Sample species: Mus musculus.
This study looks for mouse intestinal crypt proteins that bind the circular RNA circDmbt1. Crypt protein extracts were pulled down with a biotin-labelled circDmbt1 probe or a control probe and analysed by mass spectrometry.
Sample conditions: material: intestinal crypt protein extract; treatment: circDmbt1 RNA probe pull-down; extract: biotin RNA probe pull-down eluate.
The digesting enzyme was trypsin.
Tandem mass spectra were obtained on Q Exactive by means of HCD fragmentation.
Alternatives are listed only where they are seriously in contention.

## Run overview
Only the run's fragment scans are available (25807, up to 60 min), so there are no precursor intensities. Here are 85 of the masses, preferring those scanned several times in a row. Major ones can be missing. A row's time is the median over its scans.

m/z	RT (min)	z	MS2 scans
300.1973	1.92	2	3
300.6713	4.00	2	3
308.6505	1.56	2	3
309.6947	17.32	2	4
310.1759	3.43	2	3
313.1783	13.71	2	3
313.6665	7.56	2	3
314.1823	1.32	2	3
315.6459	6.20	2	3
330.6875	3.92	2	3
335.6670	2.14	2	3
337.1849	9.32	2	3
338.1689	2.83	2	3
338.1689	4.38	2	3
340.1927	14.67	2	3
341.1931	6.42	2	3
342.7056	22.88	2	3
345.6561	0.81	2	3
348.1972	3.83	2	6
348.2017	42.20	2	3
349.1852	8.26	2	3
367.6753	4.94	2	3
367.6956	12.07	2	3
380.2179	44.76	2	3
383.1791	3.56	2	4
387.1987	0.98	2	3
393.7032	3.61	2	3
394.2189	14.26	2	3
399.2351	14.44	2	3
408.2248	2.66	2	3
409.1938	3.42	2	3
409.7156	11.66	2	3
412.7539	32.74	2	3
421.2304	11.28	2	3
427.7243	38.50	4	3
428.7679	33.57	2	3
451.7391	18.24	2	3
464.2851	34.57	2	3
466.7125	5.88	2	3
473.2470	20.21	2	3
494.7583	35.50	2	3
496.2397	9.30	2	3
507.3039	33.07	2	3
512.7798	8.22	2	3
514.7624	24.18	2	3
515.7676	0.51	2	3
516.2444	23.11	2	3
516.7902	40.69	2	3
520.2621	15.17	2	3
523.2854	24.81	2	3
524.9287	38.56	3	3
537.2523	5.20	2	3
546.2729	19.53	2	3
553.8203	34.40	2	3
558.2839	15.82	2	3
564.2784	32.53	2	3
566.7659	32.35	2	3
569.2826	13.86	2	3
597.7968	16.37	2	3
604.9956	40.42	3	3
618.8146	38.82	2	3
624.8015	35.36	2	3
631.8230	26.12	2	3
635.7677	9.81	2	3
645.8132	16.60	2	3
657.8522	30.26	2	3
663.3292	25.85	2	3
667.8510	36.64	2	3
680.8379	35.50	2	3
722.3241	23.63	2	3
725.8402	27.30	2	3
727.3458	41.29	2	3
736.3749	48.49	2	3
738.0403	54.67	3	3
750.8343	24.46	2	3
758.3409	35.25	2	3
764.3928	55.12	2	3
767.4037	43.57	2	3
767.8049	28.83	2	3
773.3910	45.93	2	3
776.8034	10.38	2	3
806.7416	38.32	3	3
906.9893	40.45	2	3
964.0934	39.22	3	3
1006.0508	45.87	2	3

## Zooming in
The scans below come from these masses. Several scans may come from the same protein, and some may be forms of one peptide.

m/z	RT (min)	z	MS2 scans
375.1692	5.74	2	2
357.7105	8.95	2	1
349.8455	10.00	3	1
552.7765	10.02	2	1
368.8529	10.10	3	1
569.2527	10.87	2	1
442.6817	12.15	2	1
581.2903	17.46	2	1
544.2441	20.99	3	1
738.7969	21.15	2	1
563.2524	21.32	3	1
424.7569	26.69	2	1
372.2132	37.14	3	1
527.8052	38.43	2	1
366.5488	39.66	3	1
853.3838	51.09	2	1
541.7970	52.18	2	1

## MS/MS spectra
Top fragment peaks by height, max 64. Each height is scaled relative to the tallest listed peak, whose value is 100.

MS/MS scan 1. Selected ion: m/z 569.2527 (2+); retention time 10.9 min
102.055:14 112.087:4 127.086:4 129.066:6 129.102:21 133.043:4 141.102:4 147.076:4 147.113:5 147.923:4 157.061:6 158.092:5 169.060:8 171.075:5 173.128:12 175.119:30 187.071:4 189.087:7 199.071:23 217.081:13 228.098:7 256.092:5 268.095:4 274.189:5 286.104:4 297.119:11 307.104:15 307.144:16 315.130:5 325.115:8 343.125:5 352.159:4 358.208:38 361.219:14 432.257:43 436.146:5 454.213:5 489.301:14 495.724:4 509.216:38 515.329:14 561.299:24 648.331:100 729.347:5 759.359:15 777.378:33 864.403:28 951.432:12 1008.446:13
Likeliest peptide: EGSSESEASVR
Est. probability: 0.99
Annotated peaks:
175.119 → y1
274.189 → y2
361.219 → y3
432.257 → y4
561.299 → y5
648.331 → y6
777.378 → y7
864.403 → y8
951.432 → y9
1008.446 → y10
187.071 → b2
158.092 → y1-NH3
759.359 → y7-H2O
495.724 → y10-H2O²⁺
169.060 → b2-H2O
256.092 → b3-H2O
343.125 → b4-H2O
102.055 → a1
189.087 → internal SE-CO
199.071 → internal SE-H2O
217.081 → internal SE
112.087 → immonium R-NH3

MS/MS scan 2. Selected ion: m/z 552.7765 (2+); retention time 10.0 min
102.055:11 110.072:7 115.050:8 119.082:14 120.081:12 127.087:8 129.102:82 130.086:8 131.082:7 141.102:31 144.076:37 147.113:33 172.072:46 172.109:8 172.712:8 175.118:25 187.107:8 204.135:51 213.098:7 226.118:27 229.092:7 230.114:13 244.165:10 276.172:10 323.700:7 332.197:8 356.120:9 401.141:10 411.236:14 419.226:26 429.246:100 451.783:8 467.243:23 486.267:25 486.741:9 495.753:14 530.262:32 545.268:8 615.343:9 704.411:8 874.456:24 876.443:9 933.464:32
Likeliest peptide: (cam)-GGGGDFKPQGK
Est. probability: 0.75
Annotated peaks:
147.113 → y1
204.135 → y2
332.197 → y3
429.246 → y4
704.411 → y6
933.464 → y9
467.243 → y9²⁺
495.753 → y10²⁺
115.050 → b1
172.072 → b2
229.092 → b3
401.141 → b5
129.102 → y1-H2O
130.086 → y1-NH3
187.107 → y2-NH3
411.236 → y4-H2O
486.741 → y10-H2O²⁺
144.076 → a2
226.118 → internal PQ
276.172 → internal FK
120.081 → immonium F

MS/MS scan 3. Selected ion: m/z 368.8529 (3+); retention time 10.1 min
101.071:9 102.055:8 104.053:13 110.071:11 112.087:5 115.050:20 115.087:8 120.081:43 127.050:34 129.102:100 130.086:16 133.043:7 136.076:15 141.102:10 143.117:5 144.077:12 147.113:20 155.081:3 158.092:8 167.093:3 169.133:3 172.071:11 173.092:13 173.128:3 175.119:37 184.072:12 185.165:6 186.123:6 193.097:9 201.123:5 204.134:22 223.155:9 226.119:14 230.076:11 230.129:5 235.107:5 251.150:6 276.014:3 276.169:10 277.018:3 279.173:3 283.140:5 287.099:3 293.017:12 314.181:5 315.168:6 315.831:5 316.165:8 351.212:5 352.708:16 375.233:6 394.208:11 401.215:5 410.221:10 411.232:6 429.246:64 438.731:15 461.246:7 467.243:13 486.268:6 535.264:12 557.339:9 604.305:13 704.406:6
Likeliest peptide: (cam)-GGGGDFKPQGK
Est. probability: 0.75
Annotated peaks:
147.113 → y1
204.134 → y2
429.246 → y4
557.339 → y5
279.173 → y5²⁺
704.406 → y6
352.708 → y6²⁺
410.221 → y7²⁺
438.731 → y8²⁺
467.243 → y9²⁺
115.050 → b1
172.071 → b2
129.102 → y1-H2O
130.086 → y1-NH3
186.123 → y2-H2O
314.181 → y3-H2O
315.168 → y3-NH3
411.232 → y4-H2O
401.215 → y7-H2O²⁺
144.077 → a2
230.076 → internal GGD
283.140 → internal PQG
287.099 → internal GGGD
101.071 → immonium Q
120.081 → immonium F

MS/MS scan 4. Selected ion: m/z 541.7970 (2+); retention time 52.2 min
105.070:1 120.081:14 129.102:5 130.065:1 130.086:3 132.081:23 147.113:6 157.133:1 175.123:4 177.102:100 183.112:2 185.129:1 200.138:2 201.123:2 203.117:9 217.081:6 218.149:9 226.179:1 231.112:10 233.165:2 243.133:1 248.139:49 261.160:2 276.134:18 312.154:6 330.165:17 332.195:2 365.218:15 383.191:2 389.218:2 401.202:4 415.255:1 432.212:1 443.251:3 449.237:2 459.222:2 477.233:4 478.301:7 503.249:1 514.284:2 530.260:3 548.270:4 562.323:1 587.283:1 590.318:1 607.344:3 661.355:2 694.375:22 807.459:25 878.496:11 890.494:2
Likeliest peptide: (cam)-FAISELFAK
Est. probability: 0.90
Annotated peaks:
147.113 → y1
218.149 → y2
365.218 → y3
478.301 → y4
607.344 → y5
694.375 → y6
807.459 → y7
878.496 → y8
276.134 → b2
389.218 → b3
129.102 → y1-H2O
130.086 → y1-NH3
200.138 → y2-H2O
201.123 → y2-NH3
590.318 → y5-NH3
587.283 → b5-H2O
177.102 → a1
248.139 → a2
157.133 → internal AI-CO
185.129 → internal AI
217.081 → internal SE
233.165 → internal LF-CO
243.133 → internal EL
261.160 → internal LF
312.154 → internal ISE-H2O
330.165 → internal ISE
332.195 → internal LFA
401.202 → internal AISE
443.251 → internal ISEL
477.233 → internal SELF
120.081 → immonium F

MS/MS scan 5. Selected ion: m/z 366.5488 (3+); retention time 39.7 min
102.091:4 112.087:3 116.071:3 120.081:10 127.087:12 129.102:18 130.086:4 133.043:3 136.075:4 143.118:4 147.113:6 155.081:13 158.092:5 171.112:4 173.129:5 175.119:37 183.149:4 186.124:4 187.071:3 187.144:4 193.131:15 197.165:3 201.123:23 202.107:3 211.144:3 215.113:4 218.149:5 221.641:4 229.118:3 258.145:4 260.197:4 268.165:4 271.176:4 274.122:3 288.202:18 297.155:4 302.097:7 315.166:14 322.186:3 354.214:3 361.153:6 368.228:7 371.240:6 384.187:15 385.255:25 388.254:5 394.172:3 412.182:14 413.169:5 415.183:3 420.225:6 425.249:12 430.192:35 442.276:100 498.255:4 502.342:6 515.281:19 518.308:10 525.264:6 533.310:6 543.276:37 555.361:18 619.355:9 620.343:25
Likeliest peptide: KGEDILGPLR
Est. probability: 0.99
Annotated peaks:
175.119 → y1
288.202 → y2
385.255 → y3
193.131 → y3²⁺
442.276 → y4
221.641 → y4²⁺
555.361 → y5
186.124 → b2
315.166 → b3
430.192 → b4
543.276 → b5
158.092 → y1-NH3
271.176 → y2-NH3
368.228 → y3-NH3
425.249 → y4-NH3
297.155 → b3-H2O
412.182 → b4-H2O
413.169 → b4-NH3
525.264 → b5-H2O
515.281 → a5
127.087 → internal GP-CO
143.118 → internal LG-CO
155.081 → internal GP
171.112 → internal LG
183.149 → internal PL-CO
187.071 → internal GE
201.123 → internal DI-CO
211.144 → internal PL
229.118 → internal DI
268.165 → internal LGP
302.097 → internal GED
415.183 → internal GEDI
112.087 → immonium R-NH3

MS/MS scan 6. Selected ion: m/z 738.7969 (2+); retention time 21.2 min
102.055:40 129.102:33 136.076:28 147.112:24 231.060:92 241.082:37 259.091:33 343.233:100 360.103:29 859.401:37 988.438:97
Likeliest peptide: DDEEEEEEEPVK
Est. probability: 0.99
Annotated peaks:
147.112 → y1
343.233 → y3
859.401 → y7
988.438 → y8
231.060 → b2
360.103 → b3
129.102 → y1-H2O
241.082 → internal EE-H2O
259.091 → internal EE
102.055 → immonium E

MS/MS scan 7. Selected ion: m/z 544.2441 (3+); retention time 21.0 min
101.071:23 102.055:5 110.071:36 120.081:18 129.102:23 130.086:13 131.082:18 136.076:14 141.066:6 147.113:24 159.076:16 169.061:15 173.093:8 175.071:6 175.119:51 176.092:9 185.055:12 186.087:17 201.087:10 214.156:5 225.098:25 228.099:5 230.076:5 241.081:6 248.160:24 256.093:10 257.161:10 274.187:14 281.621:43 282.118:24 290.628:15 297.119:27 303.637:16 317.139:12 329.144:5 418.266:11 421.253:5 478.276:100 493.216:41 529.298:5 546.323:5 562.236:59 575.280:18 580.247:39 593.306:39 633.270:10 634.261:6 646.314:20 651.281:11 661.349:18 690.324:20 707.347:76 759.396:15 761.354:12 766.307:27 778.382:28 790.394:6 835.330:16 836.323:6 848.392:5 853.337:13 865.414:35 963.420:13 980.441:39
Likeliest peptide: HSGPNSADSANDGFVR
Est. probability: 0.99
Annotated peaks:
175.119 → y1
274.187 → y2
421.253 → y3
478.276 → y4
593.306 → y5
707.347 → y6
778.382 → y7
865.414 → y8
980.441 → y9
225.098 → b2
282.118 → b3
493.216 → b5
580.247 → b6
290.628 → b6²⁺
651.281 → b7
766.307 → b8
853.337 → b9
257.161 → y2-NH3
690.324 → y6-NH3
761.354 → y7-NH3
848.392 → y8-NH3
963.420 → y9-NH3
562.236 → b6-H2O
281.621 → b6-H2O²⁺
633.270 → b7-H2O
634.261 → b7-NH3
317.139 → b7-H2O²⁺
835.330 → b9-H2O
836.323 → b9-NH3
131.082 → internal SA-CO
141.066 → internal SA-H2O
159.076 → internal SA
186.087 → internal AN
230.076 → internal ND
110.071 → immonium H
120.081 → immonium F

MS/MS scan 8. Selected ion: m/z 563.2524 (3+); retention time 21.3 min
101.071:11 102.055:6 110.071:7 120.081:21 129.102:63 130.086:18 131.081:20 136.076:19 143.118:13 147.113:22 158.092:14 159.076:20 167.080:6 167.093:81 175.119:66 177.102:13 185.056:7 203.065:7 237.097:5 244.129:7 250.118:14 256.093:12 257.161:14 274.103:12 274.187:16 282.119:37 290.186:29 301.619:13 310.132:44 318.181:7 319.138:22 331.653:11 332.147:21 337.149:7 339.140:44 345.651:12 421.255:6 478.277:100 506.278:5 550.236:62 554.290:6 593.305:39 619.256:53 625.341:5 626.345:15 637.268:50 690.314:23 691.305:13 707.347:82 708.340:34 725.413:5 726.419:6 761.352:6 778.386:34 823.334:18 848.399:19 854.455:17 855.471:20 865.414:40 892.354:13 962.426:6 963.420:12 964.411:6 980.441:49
Against scan 7, the neutral mass is about 57.02 Da heavier. The peaks in common include that scan's y2, y3, y4, y5, y6, y7, y8 and y9. Moved by the same mass, divided by the ion's charge: scan 7's b2 to 282.119, b3 to 339.140, b5 to 550.236, b6 to 637.268, b6²⁺ to 319.138.
Likeliest peptide: (cam)-HSGPNSADSANDGFVR
Est. probability: 0.55
Alternative assignments: H(cam)SGPNSADSANDGFVR (0.20)
Positional isomers that this scan does not fully resolve.
Annotated peaks (top candidate):
175.119 → y1
274.187 → y2
421.255 → y3
478.277 → y4
593.305 → y5
707.347 → y6
778.386 → y7
865.414 → y8
980.441 → y9
282.119 → b2
339.140 → b3
550.236 → b5
637.268 → b6
319.138 → b6²⁺
823.334 → b8
158.092 → y1-NH3
257.161 → y2-NH3
690.314 → y6-NH3
761.352 → y7-NH3
962.426 → y9-H2O
963.420 → y9-NH3
619.256 → b6-H2O
310.132 → b6-H2O²⁺
345.651 → b7-H2O²⁺
892.354 → b9-H2O
167.093 → a1
131.081 → internal SA-CO
159.076 → internal SA
185.056 → internal DS-H2O
203.065 → internal DS
256.093 → internal SAD-H2O
274.103 → internal SAD
110.071 → immonium H
120.081 → immonium F

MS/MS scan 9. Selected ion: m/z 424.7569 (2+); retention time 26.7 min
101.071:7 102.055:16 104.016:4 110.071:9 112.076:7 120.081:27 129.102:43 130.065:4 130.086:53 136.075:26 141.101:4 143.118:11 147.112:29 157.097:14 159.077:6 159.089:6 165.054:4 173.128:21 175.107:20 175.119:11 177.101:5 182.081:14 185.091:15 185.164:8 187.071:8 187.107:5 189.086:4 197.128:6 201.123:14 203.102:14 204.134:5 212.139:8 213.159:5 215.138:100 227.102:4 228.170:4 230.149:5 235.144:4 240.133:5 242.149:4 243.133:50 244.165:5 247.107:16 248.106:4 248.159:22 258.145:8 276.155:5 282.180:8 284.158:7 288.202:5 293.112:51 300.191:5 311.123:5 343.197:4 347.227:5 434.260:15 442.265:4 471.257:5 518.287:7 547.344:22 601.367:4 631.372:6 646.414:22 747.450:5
Likeliest peptide: TTVLSVTK
Est. probability: 0.99
Annotated peaks:
147.112 → y1
248.159 → y2
347.227 → y3
434.260 → y4
547.344 → y5
646.414 → y6
203.102 → b2
129.102 → y1-H2O
130.086 → y1-NH3
230.149 → y2-H2O
185.091 → b2-H2O
284.158 → b3-H2O
175.107 → a2
282.180 → internal VLS-H2O
300.191 → internal VLS

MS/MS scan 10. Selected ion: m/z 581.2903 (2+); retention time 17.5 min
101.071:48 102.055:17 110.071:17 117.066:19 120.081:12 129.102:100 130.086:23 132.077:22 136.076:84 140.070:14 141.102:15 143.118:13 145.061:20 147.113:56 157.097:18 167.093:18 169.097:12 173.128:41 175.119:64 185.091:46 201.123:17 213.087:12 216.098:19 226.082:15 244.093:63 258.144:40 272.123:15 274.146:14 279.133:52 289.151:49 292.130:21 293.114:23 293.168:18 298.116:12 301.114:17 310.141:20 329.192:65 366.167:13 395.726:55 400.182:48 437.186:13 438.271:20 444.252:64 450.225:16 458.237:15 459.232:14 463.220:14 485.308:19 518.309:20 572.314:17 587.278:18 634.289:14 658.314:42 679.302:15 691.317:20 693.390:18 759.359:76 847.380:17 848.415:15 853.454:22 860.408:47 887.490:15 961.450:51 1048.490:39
Likeliest peptide: ISTTTAEEPGR
Est. probability: 0.99
Annotated peaks:
175.119 → y1
329.192 → y3
458.237 → y4
587.278 → y5
658.314 → y6
759.359 → y7
860.408 → y8
961.450 → y9
1048.490 → y10
201.123 → b2
173.128 → a2
102.055 → immonium E

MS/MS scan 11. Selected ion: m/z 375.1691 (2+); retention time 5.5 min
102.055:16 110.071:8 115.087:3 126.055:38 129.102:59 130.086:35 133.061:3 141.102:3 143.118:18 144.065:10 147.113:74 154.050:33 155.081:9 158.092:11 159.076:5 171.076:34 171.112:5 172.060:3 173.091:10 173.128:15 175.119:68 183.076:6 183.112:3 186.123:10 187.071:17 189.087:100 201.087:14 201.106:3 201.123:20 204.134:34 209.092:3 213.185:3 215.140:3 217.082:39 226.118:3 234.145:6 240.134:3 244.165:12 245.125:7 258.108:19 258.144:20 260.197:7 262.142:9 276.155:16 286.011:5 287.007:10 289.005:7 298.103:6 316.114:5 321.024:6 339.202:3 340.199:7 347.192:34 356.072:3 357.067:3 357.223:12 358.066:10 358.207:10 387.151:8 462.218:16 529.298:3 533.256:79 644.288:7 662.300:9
Likeliest peptide: SEADAEK
Est. probability: 0.99
Annotated peaks:
147.113 → y1
276.155 → y2
347.192 → y3
462.218 → y4
533.256 → y5
662.300 → y6
217.082 → b2
129.102 → y1-H2O
130.086 → y1-NH3
258.144 → y2-H2O
644.288 → y6-H2O
189.087 → a2
159.076 → internal AD-CO
173.091 → internal EA-CO
183.076 → internal EA-H2O
187.071 → internal AD
201.087 → internal EA
258.108 → internal ADA
298.103 → internal EAD-H2O
316.114 → internal EAD
387.151 → internal EADA
102.055 → immonium E

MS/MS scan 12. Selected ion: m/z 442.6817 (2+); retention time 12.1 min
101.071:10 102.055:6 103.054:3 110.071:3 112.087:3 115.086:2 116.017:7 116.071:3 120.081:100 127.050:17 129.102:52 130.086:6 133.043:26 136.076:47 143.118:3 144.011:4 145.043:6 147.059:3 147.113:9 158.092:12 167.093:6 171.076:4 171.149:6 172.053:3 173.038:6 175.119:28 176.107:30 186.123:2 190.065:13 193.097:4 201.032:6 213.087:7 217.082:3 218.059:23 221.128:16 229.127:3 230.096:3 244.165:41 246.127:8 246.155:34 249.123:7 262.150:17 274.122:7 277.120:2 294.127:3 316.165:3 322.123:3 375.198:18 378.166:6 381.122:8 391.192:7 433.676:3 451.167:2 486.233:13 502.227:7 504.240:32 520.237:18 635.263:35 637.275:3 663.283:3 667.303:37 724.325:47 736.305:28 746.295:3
Likeliest peptide: C(cam)GYEEAR
Est. probability: 0.99
Annotated peaks:
175.119 → y1
246.155 → y2
375.198 → y3
504.240 → y4
667.303 → y5
724.325 → y6
218.059 → b2
381.122 → b3
158.092 → y1-NH3
229.127 → y2-NH3
486.233 → y4-H2O
133.043 → a1
190.065 → a2
433.676 → parent-H2O²⁺
102.055 → immonium E
112.087 → immonium R-NH3
136.076 → immonium Y

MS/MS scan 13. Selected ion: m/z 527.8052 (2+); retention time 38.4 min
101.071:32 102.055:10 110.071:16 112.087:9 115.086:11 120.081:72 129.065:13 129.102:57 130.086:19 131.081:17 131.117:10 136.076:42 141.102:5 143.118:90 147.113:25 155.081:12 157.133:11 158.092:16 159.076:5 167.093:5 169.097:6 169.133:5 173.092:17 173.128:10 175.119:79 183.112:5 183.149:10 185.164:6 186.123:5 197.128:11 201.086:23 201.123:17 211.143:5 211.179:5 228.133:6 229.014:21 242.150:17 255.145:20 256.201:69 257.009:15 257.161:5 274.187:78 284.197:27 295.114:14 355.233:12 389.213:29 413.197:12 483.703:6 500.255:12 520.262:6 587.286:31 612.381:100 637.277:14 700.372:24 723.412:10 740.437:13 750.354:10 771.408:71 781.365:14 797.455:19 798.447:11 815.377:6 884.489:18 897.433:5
Likeliest peptide: (cam)-LLALSGPGGGR
Est. probability: 0.85
Annotated peaks:
175.119 → y1
500.255 → y6
587.286 → y7
700.372 → y8
771.408 → y9
884.489 → y10
284.197 → b2
355.233 → b3
158.092 → y1-NH3
143.118 → a1
256.201 → a2
112.087 → immonium R-NH3

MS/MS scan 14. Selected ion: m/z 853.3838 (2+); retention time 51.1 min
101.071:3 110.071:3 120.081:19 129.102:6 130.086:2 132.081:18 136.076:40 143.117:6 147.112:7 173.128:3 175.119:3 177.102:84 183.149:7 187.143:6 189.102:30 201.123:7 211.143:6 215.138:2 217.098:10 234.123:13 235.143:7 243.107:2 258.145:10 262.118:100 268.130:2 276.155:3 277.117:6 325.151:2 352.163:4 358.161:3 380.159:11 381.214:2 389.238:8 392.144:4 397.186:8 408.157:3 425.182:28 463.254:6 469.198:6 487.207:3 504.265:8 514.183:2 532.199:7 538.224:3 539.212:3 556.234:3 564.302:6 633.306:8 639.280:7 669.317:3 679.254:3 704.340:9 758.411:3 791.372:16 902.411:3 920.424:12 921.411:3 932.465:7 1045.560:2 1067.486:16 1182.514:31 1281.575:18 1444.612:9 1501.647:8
Likeliest peptide: (cam)-FGYVDFESAEDLEK
Est. probability: 0.70
Annotated peaks:
147.112 → y1
276.155 → y2
389.238 → y3
504.265 → y4
633.306 → y5
704.340 → y6
791.372 → y7
920.424 → y8
1067.486 → y9
1182.514 → y10
1281.575 → y11
262.118 → b2
425.182 → b3
639.280 → b5
129.102 → y1-H2O
130.086 → y1-NH3
258.145 → y2-H2O
902.411 → y8-H2O
177.102 → a1
234.123 → a2
397.186 → a3
277.117 → internal FE
358.161 → internal EDL
392.144 → internal DFE
120.081 → immonium F
136.076 → immonium Y

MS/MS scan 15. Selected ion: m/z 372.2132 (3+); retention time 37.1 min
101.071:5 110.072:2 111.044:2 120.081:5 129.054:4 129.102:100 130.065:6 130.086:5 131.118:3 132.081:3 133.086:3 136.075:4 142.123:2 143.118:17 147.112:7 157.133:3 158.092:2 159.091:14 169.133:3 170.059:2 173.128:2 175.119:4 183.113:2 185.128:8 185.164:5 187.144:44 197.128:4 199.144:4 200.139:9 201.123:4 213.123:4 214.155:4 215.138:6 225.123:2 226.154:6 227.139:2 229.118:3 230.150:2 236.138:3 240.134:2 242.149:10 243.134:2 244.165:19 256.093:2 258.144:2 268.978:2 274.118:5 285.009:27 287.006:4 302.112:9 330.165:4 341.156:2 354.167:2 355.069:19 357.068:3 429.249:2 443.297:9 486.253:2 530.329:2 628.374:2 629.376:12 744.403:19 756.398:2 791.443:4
Likeliest peptide: (cam)-VTLDWAKPK
Est. probability: 0.75
Annotated peaks:
147.112 → y1
244.165 → y2
443.297 → y4
629.376 → y5
744.403 → y6
429.249 → y7²⁺
258.144 → b2
486.253 → b4
130.086 → y1-NH3
226.154 → y2-H2O
227.139 → y2-NH3
240.134 → b2-H2O
129.102 → a1
230.150 → a2
187.144 → internal TL-CO
197.128 → internal TL-H2O
200.139 → internal AK
201.123 → internal LD-CO
215.138 → internal TL
229.118 → internal LD
274.118 → internal DW-CO
302.112 → internal DW
330.165 → internal TLD
159.091 → immonium W

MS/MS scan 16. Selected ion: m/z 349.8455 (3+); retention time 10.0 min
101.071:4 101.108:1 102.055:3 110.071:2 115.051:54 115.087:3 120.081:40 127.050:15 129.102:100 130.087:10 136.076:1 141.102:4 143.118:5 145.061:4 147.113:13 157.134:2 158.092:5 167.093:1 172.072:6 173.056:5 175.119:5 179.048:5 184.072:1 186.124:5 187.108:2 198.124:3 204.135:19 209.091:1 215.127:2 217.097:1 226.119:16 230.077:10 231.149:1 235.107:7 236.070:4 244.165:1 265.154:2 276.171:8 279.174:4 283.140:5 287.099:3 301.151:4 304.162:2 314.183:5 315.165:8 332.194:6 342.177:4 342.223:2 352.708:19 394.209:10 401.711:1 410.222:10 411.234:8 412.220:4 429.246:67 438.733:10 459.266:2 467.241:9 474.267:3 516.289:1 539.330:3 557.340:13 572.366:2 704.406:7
Likeliest peptide: GGGGDFKPQGK
Est. probability: 0.99
Annotated peaks:
147.113 → y1
204.135 → y2
332.194 → y3
429.246 → y4
215.127 → y4²⁺
557.340 → y5
279.174 → y5²⁺
704.406 → y6
352.708 → y6²⁺
410.222 → y7²⁺
438.733 → y8²⁺
467.241 → y9²⁺
115.051 → b2
172.072 → b3
129.102 → y1-H2O
130.087 → y1-NH3
186.124 → y2-H2O
187.108 → y2-NH3
314.183 → y3-H2O
315.165 → y3-NH3
411.234 → y4-H2O
412.220 → y4-NH3
401.711 → y7-NH3²⁺
145.061 → internal GD-CO
173.056 → internal GD
198.124 → internal PQ-CO
226.119 → internal PQ
230.077 → internal GGD
276.171 → internal FK
283.140 → internal PQG
287.099 → internal GGGD
101.071 → immonium Q
101.108 → immonium K
120.081 → immonium F

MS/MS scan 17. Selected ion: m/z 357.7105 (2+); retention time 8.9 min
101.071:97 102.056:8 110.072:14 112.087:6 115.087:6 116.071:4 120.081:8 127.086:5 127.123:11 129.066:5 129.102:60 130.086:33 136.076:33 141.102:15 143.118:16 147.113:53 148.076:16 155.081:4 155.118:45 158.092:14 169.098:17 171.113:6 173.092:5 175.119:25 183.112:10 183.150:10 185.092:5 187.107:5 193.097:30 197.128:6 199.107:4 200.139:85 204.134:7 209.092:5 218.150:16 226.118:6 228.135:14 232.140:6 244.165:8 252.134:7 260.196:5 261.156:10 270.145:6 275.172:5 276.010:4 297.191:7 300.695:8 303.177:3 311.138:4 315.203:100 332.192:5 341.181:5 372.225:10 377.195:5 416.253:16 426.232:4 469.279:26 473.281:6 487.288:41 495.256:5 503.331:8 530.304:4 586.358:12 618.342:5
Likeliest peptide: (cam)-AVATPAK
Est. probability: 0.90
Annotated peaks:
147.113 → y1
218.150 → y2
315.203 → y3
416.253 → y4
487.288 → y5
586.358 → y6
129.066 → b1
228.135 → b2
129.102 → y1-H2O
130.086 → y1-NH3
297.191 → y3-H2O
469.279 → y5-H2O
101.071 → a1
200.139 → a2
141.102 → internal PA-CO
143.118 → internal VA-CO
155.081 → internal AT-H2O
169.098 → internal PA
171.113 → internal VA
173.092 → internal AT
199.107 → internal TP
252.134 → internal ATP-H2O
270.145 → internal ATP
341.181 → internal ATPA

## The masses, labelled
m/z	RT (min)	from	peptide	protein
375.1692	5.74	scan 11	SEADAEK	Ncl
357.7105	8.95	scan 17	(cam)-AVATPAK	Ncl
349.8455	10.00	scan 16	GGGGDFKPQGK	Ncl
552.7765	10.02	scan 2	(cam)-GGGGDFKPQGK (uncertain)	Ncl, if the peptide is right
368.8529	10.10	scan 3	(cam)-GGGGDFKPQGK (uncertain)	Ncl, if the peptide is right
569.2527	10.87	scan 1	EGSSESEASVR	Cgn
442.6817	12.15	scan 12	C(cam)GYEEAR	Mars1
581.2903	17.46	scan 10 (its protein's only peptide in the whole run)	ISTTTAEEPGR	Tbx3 (rests on one peptide)
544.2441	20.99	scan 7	HSGPNSADSANDGFVR	Hnrnpf
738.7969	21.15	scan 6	DDEEEEEEEPVK	Ncl
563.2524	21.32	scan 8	(cam)-HSGPNSADSANDGFVR (uncertain)	Hnrnpf, if the peptide is right
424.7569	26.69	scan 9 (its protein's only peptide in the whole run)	TTVLSVTK	Fmo4 (rests on one peptide)
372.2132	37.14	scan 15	(cam)-VTLDWAKPK (uncertain)	Ncl, if the peptide is right
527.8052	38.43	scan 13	(cam)-LLALSGPGGGR	Pnn
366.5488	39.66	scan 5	KGEDILGPLR	Mars1
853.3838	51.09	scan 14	(cam)-FGYVDFESAEDLEK (uncertain)	Ncl, if the peptide is right
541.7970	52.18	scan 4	(cam)-FAISELFAK	Ncl

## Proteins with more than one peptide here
- Scans 4, 6, 11, 16 and 17: 5 peptides of Nucleolin (Ncl, P09405). These scans cover residues 89-95, 265-276, 327-335, 440-446 and 692-702 of its 707 residues. Scans 2, 3, 14 and 15 may belong here too.
- Scans 5 and 12: 2 peptides of Methionine--tRNA ligase, cytoplasmic (Mars1, Q68FL6). These scans cover residues 109-118 and 410-416 of its 902 residues.